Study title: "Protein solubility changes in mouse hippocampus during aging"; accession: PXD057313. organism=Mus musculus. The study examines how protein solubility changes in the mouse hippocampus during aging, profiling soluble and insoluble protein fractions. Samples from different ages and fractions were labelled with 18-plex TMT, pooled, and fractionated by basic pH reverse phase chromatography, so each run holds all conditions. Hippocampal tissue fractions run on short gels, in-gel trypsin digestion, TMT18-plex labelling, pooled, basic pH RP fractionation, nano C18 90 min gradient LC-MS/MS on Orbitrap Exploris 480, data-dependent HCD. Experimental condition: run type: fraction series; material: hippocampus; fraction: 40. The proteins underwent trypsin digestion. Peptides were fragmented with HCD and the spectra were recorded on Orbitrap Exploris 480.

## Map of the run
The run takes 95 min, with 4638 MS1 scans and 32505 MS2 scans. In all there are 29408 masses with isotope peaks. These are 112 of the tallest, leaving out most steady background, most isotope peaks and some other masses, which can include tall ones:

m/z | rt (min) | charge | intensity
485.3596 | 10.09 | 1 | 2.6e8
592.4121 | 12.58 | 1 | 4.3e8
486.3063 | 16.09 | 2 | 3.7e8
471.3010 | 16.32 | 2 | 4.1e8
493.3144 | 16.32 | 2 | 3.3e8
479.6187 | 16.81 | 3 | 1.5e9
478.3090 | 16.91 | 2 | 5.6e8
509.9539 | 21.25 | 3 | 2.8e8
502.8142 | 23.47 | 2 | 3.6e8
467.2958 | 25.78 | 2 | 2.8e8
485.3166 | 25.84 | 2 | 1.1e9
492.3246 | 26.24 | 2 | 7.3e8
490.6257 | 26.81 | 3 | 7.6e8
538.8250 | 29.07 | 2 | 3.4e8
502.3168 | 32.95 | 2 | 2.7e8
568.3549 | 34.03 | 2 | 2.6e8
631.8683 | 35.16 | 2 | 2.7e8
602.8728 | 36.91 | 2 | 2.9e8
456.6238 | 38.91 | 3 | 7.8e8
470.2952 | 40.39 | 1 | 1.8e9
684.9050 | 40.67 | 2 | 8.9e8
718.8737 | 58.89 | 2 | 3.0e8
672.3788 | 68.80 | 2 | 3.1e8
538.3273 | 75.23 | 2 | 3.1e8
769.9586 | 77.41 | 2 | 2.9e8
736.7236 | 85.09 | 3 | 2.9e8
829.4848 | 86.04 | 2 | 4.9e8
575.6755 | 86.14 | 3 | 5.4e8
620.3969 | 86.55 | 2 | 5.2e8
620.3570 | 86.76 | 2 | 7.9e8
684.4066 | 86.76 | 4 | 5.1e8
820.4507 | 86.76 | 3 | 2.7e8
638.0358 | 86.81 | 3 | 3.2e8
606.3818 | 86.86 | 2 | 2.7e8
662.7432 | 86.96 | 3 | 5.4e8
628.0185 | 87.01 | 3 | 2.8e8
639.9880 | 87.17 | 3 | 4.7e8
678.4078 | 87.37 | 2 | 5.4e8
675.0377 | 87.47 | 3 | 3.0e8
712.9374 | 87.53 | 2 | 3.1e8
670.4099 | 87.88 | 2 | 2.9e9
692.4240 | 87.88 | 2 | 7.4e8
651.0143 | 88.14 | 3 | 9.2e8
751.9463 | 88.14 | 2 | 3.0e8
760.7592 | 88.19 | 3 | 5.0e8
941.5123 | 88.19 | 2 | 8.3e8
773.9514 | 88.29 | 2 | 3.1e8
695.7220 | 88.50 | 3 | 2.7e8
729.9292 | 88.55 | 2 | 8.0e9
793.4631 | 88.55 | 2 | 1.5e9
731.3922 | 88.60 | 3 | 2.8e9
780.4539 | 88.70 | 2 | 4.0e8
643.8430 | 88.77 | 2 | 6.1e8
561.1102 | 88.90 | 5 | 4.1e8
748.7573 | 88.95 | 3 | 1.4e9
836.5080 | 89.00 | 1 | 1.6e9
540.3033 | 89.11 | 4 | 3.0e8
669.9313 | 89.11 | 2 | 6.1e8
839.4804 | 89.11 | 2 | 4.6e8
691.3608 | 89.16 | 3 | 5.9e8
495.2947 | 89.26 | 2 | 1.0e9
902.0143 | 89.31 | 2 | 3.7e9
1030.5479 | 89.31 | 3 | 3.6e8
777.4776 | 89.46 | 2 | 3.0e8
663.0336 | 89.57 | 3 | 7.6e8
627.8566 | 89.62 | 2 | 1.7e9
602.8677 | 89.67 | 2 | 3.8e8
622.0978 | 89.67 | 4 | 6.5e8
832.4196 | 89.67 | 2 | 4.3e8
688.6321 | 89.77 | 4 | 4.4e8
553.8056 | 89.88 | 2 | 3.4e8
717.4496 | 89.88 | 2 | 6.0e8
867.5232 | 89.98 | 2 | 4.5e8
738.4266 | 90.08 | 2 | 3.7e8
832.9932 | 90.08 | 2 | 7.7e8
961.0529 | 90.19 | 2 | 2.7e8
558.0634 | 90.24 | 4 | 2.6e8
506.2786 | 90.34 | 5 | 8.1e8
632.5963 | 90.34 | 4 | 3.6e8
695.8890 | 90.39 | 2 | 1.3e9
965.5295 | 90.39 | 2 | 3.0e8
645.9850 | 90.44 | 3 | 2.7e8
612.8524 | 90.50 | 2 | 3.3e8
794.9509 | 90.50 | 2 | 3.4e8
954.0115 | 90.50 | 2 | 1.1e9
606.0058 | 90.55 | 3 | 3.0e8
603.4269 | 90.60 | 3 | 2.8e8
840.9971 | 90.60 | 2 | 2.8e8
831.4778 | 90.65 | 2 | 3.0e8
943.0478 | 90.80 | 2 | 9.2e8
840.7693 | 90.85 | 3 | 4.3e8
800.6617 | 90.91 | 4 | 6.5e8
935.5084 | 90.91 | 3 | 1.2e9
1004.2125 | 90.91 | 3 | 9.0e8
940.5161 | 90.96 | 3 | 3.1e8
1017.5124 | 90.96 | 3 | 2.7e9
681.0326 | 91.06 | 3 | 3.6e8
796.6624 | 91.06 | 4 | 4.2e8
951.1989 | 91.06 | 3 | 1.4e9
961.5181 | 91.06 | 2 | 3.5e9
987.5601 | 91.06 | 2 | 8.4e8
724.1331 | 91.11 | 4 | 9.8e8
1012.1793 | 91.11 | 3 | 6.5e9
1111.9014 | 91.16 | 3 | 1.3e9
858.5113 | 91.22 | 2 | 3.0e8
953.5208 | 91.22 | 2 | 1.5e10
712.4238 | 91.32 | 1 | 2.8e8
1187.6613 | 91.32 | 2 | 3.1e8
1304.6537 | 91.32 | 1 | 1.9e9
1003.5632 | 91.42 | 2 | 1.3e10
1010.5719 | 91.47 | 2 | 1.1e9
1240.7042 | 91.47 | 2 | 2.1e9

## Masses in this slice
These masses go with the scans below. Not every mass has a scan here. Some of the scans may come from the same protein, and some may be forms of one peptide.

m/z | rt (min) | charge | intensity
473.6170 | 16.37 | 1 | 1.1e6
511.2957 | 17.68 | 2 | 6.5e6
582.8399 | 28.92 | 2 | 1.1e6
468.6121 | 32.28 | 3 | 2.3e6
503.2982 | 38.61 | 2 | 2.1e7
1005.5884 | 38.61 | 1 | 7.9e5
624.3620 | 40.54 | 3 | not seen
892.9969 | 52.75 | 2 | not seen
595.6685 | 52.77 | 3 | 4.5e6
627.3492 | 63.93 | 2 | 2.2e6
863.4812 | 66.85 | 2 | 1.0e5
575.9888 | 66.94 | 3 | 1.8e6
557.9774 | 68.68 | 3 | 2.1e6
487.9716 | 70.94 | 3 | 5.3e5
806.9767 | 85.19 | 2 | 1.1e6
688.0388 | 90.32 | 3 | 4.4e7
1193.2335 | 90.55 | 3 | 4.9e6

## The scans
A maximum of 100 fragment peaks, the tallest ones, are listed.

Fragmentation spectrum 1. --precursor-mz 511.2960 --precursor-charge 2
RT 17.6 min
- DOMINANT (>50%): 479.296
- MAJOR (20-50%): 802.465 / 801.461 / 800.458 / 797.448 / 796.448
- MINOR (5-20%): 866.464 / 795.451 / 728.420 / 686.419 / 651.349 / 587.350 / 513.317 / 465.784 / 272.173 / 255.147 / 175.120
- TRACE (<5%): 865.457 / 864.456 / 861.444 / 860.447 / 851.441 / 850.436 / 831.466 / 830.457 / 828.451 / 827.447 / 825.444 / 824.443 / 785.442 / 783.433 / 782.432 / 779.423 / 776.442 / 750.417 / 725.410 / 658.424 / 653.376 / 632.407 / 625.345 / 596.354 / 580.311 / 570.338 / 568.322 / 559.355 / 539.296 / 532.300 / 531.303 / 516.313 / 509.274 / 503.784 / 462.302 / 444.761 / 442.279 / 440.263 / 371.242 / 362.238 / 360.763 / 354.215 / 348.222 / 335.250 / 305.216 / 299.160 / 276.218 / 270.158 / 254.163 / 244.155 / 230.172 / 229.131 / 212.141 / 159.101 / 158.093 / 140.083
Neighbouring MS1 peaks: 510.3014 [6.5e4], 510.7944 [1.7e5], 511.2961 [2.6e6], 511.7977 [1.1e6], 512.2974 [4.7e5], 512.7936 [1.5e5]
Labelled peaks:
m/z 175.120: y1 +R
m/z 272.173: y2 +P
m/z 371.242: y3 +V
m/z 442.279: y4 +A
m/z 513.317: y5 +A
m/z 362.238: b1 +(+304.21)-G
m/z 509.274: b2 +M(+15.99)
m/z 580.311: b3 +A
m/z 651.349: b4 +A
m/z 750.417: b5 +V
m/z 158.093: y1-NH3
m/z 254.163: y2-H2O
m/z 255.147: y2-NH3
m/z 354.215: y3-NH3
m/z 596.354: y6-CH4SO
m/z 516.313: b3-CH4SO
m/z 587.350: b4-CH4SO
m/z 686.419: b5-CH4SO
m/z 479.296: p-CH4SO++
m/z 305.216: tag ion
Peptide call: (+304.21)-GM(+15.99)AAVPR (prob. 99%)

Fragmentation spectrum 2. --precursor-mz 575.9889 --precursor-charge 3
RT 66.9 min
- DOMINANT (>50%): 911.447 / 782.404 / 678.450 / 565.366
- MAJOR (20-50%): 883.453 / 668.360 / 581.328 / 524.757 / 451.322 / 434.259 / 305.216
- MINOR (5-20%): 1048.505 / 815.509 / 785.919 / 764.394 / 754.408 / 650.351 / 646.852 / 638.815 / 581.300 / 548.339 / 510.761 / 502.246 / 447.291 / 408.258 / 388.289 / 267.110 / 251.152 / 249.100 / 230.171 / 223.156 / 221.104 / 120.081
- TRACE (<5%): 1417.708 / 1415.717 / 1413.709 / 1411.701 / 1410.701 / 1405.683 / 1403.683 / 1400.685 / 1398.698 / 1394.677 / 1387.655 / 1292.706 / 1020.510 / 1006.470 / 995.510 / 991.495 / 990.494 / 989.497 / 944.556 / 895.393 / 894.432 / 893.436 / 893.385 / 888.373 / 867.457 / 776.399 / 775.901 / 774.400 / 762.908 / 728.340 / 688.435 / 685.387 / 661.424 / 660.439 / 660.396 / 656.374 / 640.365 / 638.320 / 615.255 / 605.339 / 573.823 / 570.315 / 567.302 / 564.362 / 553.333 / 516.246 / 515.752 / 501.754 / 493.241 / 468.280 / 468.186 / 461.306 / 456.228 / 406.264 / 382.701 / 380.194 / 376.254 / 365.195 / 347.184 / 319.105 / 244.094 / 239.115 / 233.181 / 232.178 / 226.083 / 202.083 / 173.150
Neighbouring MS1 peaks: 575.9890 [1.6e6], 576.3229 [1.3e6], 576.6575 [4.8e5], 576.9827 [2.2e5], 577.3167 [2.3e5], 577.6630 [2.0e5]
Labelled peaks:
m/z 451.322: y1 +K(+304.21)
m/z 565.366: y2 +N
m/z 678.450: y3 +L
m/z 815.509: y4 +H
m/z 408.258: y4++
m/z 944.556: y5 +E
m/z 1292.706: y8 +FSN
m/z 646.852: y8++
m/z 434.259: b1 +(+304.21)-E
m/z 581.328: b2 +F
m/z 668.360: b3 +S
m/z 782.404: b4 +N
m/z 911.447: b5 +E
m/z 1048.505: b6 +H
m/z 524.757: b6++
m/z 581.300: b7++ +L
m/z 638.320: b8++ +N
m/z 548.339: y2-NH3
m/z 660.439: y3-H2O
m/z 661.424: y3-NH3
m/z 650.351: b3-H2O
m/z 764.394: b4-H2O
m/z 893.436: b5-H2O
m/z 515.752: b6-H2O++
m/z 516.246: b6-NH3++
m/z 406.264: a1
m/z 553.333: a2
m/z 640.365: a3
m/z 754.408: a4
m/z 883.453: a5
m/z 1020.510: a6
m/z 570.315: p-NH3+++
m/z 202.083: int. SN
m/z 223.156: int. HL-CO
m/z 226.083: int. NE-H2O
m/z 239.115: int. EH-CO
m/z 244.094: int. NE
m/z 249.100: int. EH-H2O
m/z 251.152: int. HL
m/z 267.110: int. EH
m/z 365.195: int. HLN
m/z 380.194: int. EHL
m/z 468.186: int. SNEH
m/z 120.081: immonium F
m/z 305.216: tag ion
Peptide call: (+304.21)-EFSNEHLNK(+304.21) (prob. 99%)

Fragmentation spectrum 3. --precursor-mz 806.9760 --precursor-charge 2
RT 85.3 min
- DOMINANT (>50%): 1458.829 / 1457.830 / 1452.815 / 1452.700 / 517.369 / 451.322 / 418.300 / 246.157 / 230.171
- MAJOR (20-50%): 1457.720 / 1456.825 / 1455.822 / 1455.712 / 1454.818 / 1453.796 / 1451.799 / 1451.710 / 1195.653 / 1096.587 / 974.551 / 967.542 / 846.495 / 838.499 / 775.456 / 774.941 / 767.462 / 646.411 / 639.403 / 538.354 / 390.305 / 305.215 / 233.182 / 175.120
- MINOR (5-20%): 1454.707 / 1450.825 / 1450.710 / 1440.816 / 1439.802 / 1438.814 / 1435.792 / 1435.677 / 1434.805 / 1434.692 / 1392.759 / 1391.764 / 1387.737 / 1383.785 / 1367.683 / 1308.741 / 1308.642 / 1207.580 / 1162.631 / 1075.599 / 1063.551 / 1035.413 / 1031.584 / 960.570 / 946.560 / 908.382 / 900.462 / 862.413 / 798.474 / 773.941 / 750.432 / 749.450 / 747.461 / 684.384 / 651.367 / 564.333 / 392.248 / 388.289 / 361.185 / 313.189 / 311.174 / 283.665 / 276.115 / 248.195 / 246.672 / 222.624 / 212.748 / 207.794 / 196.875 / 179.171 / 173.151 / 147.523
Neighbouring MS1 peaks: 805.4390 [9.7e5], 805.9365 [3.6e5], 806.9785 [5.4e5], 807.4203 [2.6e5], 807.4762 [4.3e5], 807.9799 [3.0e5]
Labelled peaks:
m/z 451.322: y1 +K(+304.21)
m/z 538.354: y2 +S
m/z 639.403: y3 +T
m/z 767.462: y4 +Q
m/z 838.499: y5 +A
m/z 967.542: y6 +E
m/z 1096.587: y7 +E
m/z 1195.653: y8 +V
m/z 418.300: b1 +(+304.21)-L
m/z 517.369: b2 +V
m/z 646.411: b3 +E
m/z 775.456: b4 +E
m/z 846.495: b5 +A
m/z 974.551: b6 +Q
m/z 1075.599: b7 +T
m/z 1162.631: b8 +S
m/z 749.450: y4-H2O
m/z 750.432: y4-NH3
m/z 390.305: a1
m/z 747.461: a4
m/z 946.560: a6
m/z 305.215: tag ion
Peptide call: (+304.21)-LVEEAQTSK(+304.21) (prob. 99%)

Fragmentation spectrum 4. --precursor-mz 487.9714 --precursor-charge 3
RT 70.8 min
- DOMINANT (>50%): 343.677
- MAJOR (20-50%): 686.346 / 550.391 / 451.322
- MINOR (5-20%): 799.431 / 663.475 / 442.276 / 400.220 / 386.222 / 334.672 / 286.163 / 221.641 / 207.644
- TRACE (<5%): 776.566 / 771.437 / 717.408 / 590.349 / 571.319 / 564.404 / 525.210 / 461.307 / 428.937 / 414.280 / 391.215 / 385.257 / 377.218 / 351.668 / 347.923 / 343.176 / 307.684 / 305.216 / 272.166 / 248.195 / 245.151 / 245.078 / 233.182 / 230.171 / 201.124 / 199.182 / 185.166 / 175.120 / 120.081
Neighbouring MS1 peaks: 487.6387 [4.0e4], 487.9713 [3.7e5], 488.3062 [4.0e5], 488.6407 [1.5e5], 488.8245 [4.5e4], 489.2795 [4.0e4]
Labelled peaks:
m/z 451.322: y1 +K(+304.21)
m/z 550.391: y2 +V
m/z 663.475: y3 +I
m/z 776.566: y4 +L
m/z 442.276: b1 +(+304.21)-H
m/z 221.641: b1++
m/z 571.319: b2 +E
m/z 286.163: b2++
m/z 686.346: b3 +D
m/z 343.677: b3++
m/z 799.431: b4 +L
m/z 400.220: b4++
m/z 334.672: b3-H2O++
m/z 391.215: b4-H2O++
m/z 414.280: a1
m/z 771.437: a4
m/z 245.078: int. ED
m/z 305.216: tag ion
Peptide call: (+304.21)-HEDLIVK(+304.21) (prob. 99%)

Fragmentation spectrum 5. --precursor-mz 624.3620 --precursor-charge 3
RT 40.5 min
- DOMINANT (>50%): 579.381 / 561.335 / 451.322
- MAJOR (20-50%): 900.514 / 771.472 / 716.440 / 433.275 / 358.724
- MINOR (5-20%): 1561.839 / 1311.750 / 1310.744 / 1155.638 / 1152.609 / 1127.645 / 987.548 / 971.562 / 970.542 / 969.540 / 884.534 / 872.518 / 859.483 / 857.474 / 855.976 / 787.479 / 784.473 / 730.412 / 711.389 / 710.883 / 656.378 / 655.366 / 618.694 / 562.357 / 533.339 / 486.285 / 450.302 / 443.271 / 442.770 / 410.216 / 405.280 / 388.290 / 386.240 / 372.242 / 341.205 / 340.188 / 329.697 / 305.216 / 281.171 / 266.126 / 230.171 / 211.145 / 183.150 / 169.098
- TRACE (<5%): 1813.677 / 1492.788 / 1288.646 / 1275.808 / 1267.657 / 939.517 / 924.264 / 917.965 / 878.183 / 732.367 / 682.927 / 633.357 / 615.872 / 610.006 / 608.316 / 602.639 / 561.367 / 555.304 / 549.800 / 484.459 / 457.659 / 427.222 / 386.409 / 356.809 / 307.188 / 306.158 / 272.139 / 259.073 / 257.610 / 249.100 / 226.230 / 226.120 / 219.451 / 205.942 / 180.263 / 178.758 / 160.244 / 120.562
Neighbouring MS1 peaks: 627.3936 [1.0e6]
Labelled peaks:
m/z 451.322: y1 +K(+304.21)
m/z 579.381: y2 +Q
m/z 716.440: y3 +H
m/z 358.724: y3++
m/z 787.479: y4 +A
m/z 884.534: y5 +P
m/z 442.770: y5++
m/z 971.562: y6 +S
m/z 486.285: y6++
m/z 1310.744: y9 +PLE
m/z 433.275: b1 +(+304.21)-Q
m/z 561.335: b2 +Q
m/z 771.472: b4 +PL
m/z 900.514: b5 +E
m/z 987.548: b6 +S
m/z 1155.638: b8 +PA
m/z 710.883: b10++ +HQ
m/z 561.367: y2-H2O
m/z 562.357: y2-NH3
m/z 711.389: y10-NH3++
m/z 969.540: b6-H2O
m/z 405.280: a1
m/z 533.339: a2
m/z 872.518: a5
m/z 1127.645: a8
m/z 169.098: int. PA
m/z 183.150: int. PL-CO
m/z 211.145: int. PL
m/z 226.120: int. QP
m/z 266.126: int. HQ
m/z 306.158: int. PAH
m/z 340.188: int. PLE
m/z 427.222: int. PLES
m/z 305.216: tag ion
m/z 970.542: b6-H2O isotope
m/z 1311.750: y9 isotope
Peptide call: (+304.21)-QQPLESPAHQK(+304.21) (prob. 99%)

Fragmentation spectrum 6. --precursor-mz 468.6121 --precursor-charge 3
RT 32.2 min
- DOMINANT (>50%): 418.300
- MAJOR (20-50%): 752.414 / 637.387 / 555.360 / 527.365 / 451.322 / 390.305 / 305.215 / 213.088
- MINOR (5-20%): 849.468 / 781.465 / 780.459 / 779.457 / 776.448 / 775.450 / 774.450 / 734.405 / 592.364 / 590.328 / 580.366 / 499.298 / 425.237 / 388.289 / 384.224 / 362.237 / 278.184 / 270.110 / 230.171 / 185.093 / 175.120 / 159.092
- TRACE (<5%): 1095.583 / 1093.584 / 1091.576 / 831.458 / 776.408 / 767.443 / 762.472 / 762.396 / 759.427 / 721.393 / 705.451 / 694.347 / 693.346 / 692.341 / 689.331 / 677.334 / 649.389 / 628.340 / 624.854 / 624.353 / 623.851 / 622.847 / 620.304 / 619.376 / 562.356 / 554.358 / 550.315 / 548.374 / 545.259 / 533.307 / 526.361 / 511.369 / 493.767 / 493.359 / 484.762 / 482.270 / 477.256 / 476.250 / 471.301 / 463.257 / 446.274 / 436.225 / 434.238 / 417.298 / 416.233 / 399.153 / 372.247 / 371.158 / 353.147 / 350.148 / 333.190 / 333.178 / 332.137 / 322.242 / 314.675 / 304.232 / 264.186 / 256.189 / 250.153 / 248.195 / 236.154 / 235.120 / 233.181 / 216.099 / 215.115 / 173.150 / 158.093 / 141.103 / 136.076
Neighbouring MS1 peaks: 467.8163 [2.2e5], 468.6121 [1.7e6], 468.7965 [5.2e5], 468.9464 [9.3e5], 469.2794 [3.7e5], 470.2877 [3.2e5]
Labelled peaks:
m/z 451.322: y1 +K(+304.21)
m/z 580.366: y2 +E
m/z 637.387: y3 +G
m/z 752.414: y4 +D
m/z 849.468: y5 +P
m/z 425.237: y5++
m/z 493.767: y6++ +H
m/z 418.300: b1 +(+304.21)-I
m/z 555.360: b2 +H
m/z 278.184: b2++
m/z 767.443: b4 +PD
m/z 384.224: b4++
m/z 477.256: b6++ +GE
m/z 562.356: y2-H2O
m/z 619.376: y3-H2O
m/z 734.405: y4-H2O
m/z 831.458: y5-H2O
m/z 416.233: y5-H2O++
m/z 484.762: y6-H2O++
m/z 390.305: a1
m/z 527.365: a2
m/z 185.093: int. PD-CO
m/z 213.088: int. PD
m/z 235.120: int. HP
m/z 270.110: int. PDG
m/z 350.148: int. HPD
m/z 399.153: int. PDGE
m/z 305.215: tag ion
Peptide call: (+304.21)-IHPDGEK(+304.21) (prob. 99%)

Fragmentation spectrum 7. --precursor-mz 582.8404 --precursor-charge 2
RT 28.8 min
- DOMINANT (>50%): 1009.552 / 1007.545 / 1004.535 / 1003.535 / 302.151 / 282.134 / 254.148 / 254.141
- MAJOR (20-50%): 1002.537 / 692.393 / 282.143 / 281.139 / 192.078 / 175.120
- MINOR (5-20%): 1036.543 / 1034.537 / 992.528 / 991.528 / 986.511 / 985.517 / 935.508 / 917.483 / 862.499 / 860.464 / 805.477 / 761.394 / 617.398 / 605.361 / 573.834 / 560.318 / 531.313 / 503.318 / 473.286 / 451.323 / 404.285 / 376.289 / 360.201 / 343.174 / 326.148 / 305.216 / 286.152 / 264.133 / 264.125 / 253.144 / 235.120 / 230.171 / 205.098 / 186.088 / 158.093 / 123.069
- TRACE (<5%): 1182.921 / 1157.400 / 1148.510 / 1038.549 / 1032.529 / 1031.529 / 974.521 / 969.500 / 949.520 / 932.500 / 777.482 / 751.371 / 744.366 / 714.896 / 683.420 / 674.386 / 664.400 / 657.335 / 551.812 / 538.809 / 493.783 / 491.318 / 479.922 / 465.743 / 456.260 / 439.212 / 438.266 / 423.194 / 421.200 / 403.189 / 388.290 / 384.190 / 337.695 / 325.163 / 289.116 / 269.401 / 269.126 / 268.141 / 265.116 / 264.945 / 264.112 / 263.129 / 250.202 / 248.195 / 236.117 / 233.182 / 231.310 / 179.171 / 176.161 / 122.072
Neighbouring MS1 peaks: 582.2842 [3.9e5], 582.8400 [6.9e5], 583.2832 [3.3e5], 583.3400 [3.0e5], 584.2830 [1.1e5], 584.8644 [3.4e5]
Labelled peaks:
m/z 175.120: y1 +R
m/z 360.201: y3 +GQ
m/z 473.286: y4 +L
m/z 560.318: y5 +S
m/z 761.394: y7 +SN
m/z 404.285: b1 +(+304.21)-V
m/z 491.318: b2 +S
m/z 605.361: b3 +N
m/z 692.393: b4 +S
m/z 805.477: b5 +L
m/z 862.499: b6 +G
m/z 158.093: y1-NH3
m/z 286.152: y2-NH3
m/z 343.174: y3-NH3
m/z 456.260: y4-NH3
m/z 657.335: y6-NH3
m/z 744.366: y7-NH3
m/z 674.386: b4-H2O
m/z 376.289: a1
m/z 664.400: a4
m/z 777.482: a5
m/z 573.834: p-H2O++
m/z 305.216: tag ion
Peptide call: (+304.21)-VSNSLGQR (prob. 90%)

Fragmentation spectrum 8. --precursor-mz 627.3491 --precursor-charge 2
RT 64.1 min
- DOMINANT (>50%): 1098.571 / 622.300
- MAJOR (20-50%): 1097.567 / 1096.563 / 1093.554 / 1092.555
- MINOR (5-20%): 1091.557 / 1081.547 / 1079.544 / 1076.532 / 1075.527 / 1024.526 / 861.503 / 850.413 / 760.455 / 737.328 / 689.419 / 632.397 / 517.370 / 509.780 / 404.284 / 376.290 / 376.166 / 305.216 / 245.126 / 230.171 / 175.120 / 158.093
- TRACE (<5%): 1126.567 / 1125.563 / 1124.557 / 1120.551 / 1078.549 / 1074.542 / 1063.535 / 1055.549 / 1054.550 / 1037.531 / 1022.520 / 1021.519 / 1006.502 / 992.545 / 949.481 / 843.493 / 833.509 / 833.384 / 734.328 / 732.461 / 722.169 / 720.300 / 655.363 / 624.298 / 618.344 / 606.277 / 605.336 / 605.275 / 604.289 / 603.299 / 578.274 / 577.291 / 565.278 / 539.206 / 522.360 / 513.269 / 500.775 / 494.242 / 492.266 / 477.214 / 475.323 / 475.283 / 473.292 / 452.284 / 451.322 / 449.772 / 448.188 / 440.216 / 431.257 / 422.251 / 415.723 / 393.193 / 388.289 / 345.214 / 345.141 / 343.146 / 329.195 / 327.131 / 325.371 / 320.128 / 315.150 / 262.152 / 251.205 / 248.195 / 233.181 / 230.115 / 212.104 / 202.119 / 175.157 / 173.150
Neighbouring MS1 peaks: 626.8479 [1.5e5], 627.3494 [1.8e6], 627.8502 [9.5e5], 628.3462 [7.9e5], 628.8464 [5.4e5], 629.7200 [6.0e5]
Labelled peaks:
m/z 175.120: y1 +R
m/z 262.152: y2 +S
m/z 393.193: y3 +M
m/z 494.242: y4 +T
m/z 565.278: y5 +A
m/z 622.300: y6 +G
m/z 737.328: y7 +D
m/z 850.413: y8 +I
m/z 404.284: b1 +(+304.21)-V
m/z 517.370: b2 +I
m/z 632.397: b3 +D
m/z 689.419: b4 +G
m/z 760.455: b5 +A
m/z 861.503: b6 +T
m/z 992.545: b7 +M
m/z 158.093: y1-NH3
m/z 245.126: y2-NH3
m/z 376.166: y3-NH3
m/z 477.214: y4-NH3
m/z 604.289: y6-H2O
m/z 605.275: y6-NH3
m/z 720.300: y7-NH3
m/z 833.384: y8-NH3
m/z 843.493: b6-H2O
m/z 376.290: a1
m/z 732.461: a5
m/z 833.509: a6
m/z 618.344: p-H2O++
m/z 212.104: int. GAT-H2O
m/z 230.115: int. GAT
m/z 320.128: int. TMS
m/z 345.141: int. DGAT
m/z 305.216: tag ion
Peptide call: (+304.21)-VIDGATMSR (prob. 99%)

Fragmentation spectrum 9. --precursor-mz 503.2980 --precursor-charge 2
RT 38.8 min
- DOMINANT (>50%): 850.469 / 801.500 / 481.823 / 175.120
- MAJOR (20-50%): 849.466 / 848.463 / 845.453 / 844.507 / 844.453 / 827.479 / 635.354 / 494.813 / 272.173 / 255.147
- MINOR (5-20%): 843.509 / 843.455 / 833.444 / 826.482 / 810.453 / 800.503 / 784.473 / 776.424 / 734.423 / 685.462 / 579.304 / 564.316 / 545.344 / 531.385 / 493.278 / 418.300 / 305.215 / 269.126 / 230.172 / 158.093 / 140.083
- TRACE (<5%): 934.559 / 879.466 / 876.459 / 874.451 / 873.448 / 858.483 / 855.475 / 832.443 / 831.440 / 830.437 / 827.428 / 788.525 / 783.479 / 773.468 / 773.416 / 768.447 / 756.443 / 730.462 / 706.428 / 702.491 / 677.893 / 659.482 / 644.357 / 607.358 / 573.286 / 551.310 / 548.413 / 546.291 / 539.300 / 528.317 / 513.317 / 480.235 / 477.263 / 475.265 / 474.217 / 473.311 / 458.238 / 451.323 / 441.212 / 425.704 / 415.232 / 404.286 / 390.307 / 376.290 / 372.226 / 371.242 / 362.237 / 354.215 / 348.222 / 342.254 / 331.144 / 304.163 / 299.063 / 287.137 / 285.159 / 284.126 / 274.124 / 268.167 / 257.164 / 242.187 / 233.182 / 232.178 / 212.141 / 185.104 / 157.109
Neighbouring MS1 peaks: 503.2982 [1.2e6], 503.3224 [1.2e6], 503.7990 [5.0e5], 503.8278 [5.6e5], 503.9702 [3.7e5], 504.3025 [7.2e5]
Against scan 1, the neutral mass is about 16.00 Da lighter. The peaks in common include scan 1's b1, y1, y2, y3 and y5. Moved by the same mass: that scan's b2 to 493.278, b3 to 564.316, b4 to 635.354, b5 to 734.423.
Labelled peaks:
m/z 175.120: y1 +R
m/z 272.173: y2 +P
m/z 371.242: y3 +V
m/z 513.317: y5 +AA
m/z 257.164: y5++
m/z 644.357: y6 +M
m/z 362.237: b1 +(+304.21)-G
m/z 493.278: b2 +M
m/z 564.316: b3 +A
m/z 635.354: b4 +A
m/z 734.423: b5 +V
m/z 157.109: y1-H2O
m/z 158.093: y1-NH3
m/z 255.147: y2-NH3
m/z 354.215: y3-NH3
m/z 475.265: b2-H2O
m/z 607.358: a4
m/z 706.428: a5
m/z 268.167: int. AVP
m/z 274.124: int. MAA
m/z 305.215: tag ion
Peptide call: (+304.21)-GMAAVPR (prob. 99%)

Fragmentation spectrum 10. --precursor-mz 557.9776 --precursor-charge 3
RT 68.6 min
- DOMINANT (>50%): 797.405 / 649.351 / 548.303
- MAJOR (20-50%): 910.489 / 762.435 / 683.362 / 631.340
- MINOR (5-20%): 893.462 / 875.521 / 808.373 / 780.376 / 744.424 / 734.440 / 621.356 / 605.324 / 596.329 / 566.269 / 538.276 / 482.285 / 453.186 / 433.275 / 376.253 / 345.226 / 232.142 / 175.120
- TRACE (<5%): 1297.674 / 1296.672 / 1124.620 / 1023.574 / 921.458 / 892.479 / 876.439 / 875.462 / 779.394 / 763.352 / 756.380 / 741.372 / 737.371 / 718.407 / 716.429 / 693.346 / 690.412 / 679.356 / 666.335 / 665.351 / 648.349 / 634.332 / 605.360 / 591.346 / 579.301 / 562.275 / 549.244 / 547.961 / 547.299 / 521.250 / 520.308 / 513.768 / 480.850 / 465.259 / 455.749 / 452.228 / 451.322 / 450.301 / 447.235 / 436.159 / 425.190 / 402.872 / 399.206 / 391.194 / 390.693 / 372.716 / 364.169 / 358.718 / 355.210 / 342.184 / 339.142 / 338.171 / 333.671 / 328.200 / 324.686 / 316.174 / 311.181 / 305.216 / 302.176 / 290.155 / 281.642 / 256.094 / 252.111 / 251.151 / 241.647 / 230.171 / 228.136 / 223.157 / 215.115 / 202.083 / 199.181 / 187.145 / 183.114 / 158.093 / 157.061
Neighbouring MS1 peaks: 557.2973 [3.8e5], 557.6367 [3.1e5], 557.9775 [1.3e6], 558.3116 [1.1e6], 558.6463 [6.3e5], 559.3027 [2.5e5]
Labelled peaks:
m/z 175.120: y1 +R
m/z 232.142: y2 +G
m/z 345.226: y3 +I
m/z 482.285: y4 +H
m/z 241.647: y4++
m/z 596.329: y5 +N
m/z 683.362: y6 +S
m/z 342.184: y6++
m/z 797.405: y7 +N
m/z 399.206: y7++
m/z 910.489: y8 +L
m/z 455.749: y8++
m/z 1023.574: y9 +I
m/z 1124.620: y10 +T
m/z 1296.672: y12 +GD
m/z 376.253: b1 +(+304.21)-A
m/z 433.275: b2 +G
m/z 548.303: b3 +D
m/z 649.351: b4 +T
m/z 762.435: b5 +I
m/z 875.521: b6 +L
m/z 158.093: y1-NH3
m/z 215.115: y2-NH3
m/z 328.200: y3-NH3
m/z 465.259: y4-NH3
m/z 579.301: y5-NH3
m/z 290.155: y5-NH3++
m/z 665.351: y6-H2O
m/z 666.335: y6-NH3
m/z 333.671: y6-NH3++
m/z 779.394: y7-H2O
m/z 780.376: y7-NH3
m/z 390.693: y7-NH3++
m/z 892.479: y8-H2O
m/z 893.462: y8-NH3
m/z 447.235: y8-NH3++
m/z 631.340: b4-H2O
m/z 744.424: b5-H2O
m/z 520.308: a3
m/z 621.356: a4
m/z 734.440: a5
m/z 202.083: int. NS
m/z 223.157: int. HI-CO
m/z 228.136: int. LN
m/z 251.151: int. HI
m/z 252.111: int. NH
m/z 339.142: int. SNH
m/z 452.228: int. SNHI
m/z 453.186: int. NSNH
m/z 305.216: tag ion
m/z 1297.674: y12 isotope
Peptide call: (+304.21)-AGDTILNSNHIGR (prob. 99%)

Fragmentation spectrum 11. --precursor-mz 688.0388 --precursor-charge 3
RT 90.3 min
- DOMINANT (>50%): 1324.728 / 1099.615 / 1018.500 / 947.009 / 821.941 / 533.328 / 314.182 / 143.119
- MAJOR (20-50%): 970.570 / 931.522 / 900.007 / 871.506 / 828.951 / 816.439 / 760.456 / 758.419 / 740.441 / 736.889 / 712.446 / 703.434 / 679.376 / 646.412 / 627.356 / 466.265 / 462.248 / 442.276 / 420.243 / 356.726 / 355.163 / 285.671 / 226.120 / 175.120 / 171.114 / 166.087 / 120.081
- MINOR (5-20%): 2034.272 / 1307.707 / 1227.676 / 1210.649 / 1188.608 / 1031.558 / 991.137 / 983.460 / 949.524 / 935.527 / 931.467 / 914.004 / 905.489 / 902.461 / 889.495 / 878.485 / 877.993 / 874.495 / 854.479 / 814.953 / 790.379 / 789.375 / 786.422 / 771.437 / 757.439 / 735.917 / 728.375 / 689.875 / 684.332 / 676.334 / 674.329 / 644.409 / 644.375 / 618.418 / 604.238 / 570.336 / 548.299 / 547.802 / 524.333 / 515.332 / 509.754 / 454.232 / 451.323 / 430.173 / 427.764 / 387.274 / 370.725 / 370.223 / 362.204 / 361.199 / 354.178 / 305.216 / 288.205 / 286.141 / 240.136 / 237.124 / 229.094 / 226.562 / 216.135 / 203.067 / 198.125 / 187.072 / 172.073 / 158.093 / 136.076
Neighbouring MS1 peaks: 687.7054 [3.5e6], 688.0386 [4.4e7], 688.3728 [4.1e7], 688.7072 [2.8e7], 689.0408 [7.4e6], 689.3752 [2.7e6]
Labelled peaks:
m/z 175.120: y1 +R
m/z 288.205: y2 +I
m/z 387.274: y3 +V
m/z 524.333: y4 +H
m/z 816.439: y6 +EY
m/z 931.467: y7 +D
m/z 1018.500: y8 +S
m/z 509.754: y8++
m/z 1188.608: y10 +GI
m/z 821.941: y15++
m/z 420.243: b1 +(+304.21)-D
m/z 533.328: b2 +I
m/z 646.412: b3 +L
m/z 703.434: b4 +G
m/z 760.456: b5 +G
m/z 874.495: b6 +N
m/z 931.522: b7 +G
m/z 158.093: y1-NH3
m/z 618.418: a3
m/z 1031.558: p++
m/z 229.094: int. GGN
m/z 430.173: int. EYH
m/z 136.076: immonium Y
m/z 305.216: tag ion
Peptide call: (+304.21)-DILGGNGISDEYHVIR (prob. 99%)

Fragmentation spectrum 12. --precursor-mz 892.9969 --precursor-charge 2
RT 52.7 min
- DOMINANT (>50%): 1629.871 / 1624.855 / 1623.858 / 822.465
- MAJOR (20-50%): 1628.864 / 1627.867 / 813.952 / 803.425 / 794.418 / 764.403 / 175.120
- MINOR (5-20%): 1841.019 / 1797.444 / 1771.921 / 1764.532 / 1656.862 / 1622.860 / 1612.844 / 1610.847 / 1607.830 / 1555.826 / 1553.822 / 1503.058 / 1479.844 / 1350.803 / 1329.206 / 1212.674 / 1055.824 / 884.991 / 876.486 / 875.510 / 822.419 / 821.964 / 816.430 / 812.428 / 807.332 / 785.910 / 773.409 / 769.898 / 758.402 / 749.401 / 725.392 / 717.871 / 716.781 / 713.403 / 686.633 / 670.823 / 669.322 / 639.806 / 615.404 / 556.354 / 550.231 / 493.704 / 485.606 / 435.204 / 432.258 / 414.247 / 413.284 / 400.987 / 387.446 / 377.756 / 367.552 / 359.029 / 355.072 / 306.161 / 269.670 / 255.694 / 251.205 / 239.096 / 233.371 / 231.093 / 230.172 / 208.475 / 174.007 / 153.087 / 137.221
Labelled peaks:
m/z 175.120: y1 +R
m/z 306.161: y2 +M
m/z 435.204: y3 +E
m/z 550.231: y4 +D
m/z 807.332: y6 +QE
m/z 1350.803: b6
m/z 1479.844: b7 +E
Peptide call: (+304.21)-QK(+304.21)LQEDEMR (prob. 90%)

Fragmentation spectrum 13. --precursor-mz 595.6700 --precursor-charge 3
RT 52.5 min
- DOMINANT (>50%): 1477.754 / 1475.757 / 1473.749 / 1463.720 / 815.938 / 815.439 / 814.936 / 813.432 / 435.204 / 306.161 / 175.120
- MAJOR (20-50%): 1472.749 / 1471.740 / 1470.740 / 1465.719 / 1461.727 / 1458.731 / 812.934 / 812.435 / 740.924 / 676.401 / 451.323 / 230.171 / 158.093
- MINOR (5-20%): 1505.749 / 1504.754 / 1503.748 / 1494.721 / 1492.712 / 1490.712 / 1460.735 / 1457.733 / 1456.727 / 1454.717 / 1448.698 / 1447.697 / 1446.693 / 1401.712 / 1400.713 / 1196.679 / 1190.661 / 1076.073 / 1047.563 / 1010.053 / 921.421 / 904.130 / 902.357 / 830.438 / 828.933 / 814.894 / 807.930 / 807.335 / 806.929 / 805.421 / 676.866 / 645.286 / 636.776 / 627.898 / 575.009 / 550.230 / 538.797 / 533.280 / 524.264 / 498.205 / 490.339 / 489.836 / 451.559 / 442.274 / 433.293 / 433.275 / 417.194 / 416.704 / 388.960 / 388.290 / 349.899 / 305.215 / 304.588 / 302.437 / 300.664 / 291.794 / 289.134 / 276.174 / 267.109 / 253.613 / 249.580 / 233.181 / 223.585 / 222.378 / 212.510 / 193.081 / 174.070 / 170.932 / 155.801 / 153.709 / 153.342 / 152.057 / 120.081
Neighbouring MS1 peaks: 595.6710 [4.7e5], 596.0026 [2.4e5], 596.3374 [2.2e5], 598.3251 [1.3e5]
Same neutral mass as scan 12, at another charge and at about the same time. Recurring here: scan 12's y1, y2, y3, y4 and y6.
Labelled peaks:
m/z 175.120: y1 +R
m/z 306.161: y2 +M
m/z 435.204: y3 +E
m/z 550.230: y4 +D
m/z 807.335: y6 +QE
m/z 676.866: y8++ +K(+304.21)L
m/z 433.275: b1 +(+304.21)-Q
m/z 433.293: b2++ +K(+304.21)
m/z 489.836: b3++ +L
m/z 158.093: y1-NH3
m/z 289.134: y2-NH3
m/z 417.194: y3-H2O
m/z 267.109: y4-NH3++
m/z 305.215: tag ion
m/z 490.339: b3++ isotope
Peptide call: (+304.21)-QK(+304.21)LQEDEMR (prob. 99%)

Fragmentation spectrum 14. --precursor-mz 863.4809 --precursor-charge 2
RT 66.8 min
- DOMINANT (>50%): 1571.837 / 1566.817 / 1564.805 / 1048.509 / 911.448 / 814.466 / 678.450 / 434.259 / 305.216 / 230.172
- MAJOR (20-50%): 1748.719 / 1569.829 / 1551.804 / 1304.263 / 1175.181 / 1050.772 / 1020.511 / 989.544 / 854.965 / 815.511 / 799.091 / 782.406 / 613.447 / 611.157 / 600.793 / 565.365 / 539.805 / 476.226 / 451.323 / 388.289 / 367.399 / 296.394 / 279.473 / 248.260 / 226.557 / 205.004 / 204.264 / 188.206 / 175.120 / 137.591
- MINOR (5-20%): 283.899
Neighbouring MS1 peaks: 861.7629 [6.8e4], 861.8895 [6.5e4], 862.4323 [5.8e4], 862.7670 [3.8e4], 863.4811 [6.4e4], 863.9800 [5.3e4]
The same neutral mass as scan 2, in a different charge state and at about the same time. The peaks in common include scan 2's b1, b4, b5, b6, y1, y2, y3 and y4.
Labelled peaks:
m/z 451.323: y1 +K(+304.21)
m/z 565.365: y2 +N
m/z 678.450: y3 +L
m/z 815.511: y4 +H
m/z 434.259: b1 +(+304.21)-E
m/z 782.406: b4 +FSN
m/z 911.448: b5 +E
m/z 1048.509: b6 +H
m/z 1020.511: a6
m/z 854.965: p-NH3++
m/z 305.216: tag ion
Peptide call: (+304.21)-EFSNEHLNK(+304.21) (prob. 99%)

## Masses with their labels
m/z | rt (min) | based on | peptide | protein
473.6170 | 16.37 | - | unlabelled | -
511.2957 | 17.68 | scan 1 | (+304.21)-GM(+15.99)AAVPR | Gad2
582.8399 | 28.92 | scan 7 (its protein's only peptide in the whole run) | (+304.21)-VSNSLGQR | Nectin3 (rests on one peptide)
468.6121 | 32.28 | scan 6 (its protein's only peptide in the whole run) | (+304.21)-IHPDGEK(+304.21) | Vash1 (rests on one peptide)
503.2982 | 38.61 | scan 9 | (+304.21)-GMAAVPR | Gad2
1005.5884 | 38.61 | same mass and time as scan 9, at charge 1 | (+304.21)-GMAAVPR | Gad2
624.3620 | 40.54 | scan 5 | (+304.21)-QQPLESPAHQK(+304.21) | Camsap1
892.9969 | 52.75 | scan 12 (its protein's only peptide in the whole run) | (+304.21)-QK(+304.21)LQEDEMR | Ubxn1 (rests on one peptide)
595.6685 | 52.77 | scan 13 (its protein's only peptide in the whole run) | (+304.21)-QK(+304.21)LQEDEMR | Ubxn1 (rests on one peptide)
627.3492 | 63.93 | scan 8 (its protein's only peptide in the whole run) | (+304.21)-VIDGATMSR | Dbt (rests on one peptide)
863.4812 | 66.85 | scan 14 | (+304.21)-EFSNEHLNK(+304.21) | Camsap1
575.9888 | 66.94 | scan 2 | (+304.21)-EFSNEHLNK(+304.21) | Camsap1
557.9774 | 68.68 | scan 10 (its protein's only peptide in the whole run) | (+304.21)-AGDTILNSNHIGR | Mrpl2 (rests on one peptide)
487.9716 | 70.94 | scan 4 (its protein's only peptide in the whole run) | (+304.21)-HEDLIVK(+304.21) | Ccdc141 (rests on one peptide)
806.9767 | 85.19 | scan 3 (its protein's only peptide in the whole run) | (+304.21)-LVEEAQTSK(+304.21) | Atp7a (rests on one peptide)
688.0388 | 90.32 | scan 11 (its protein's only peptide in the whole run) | (+304.21)-DILGGNGISDEYHVIR | Gcdh (rests on one peptide)
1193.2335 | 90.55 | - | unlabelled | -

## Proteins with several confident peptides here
- Scans 2, 5 and 14: 2 peptides of Calmodulin-regulated spectrin-associated protein 1 (Camsap1, A2AHC3). These scans cover residues 211-221 and 290-298 of its 1581 residues.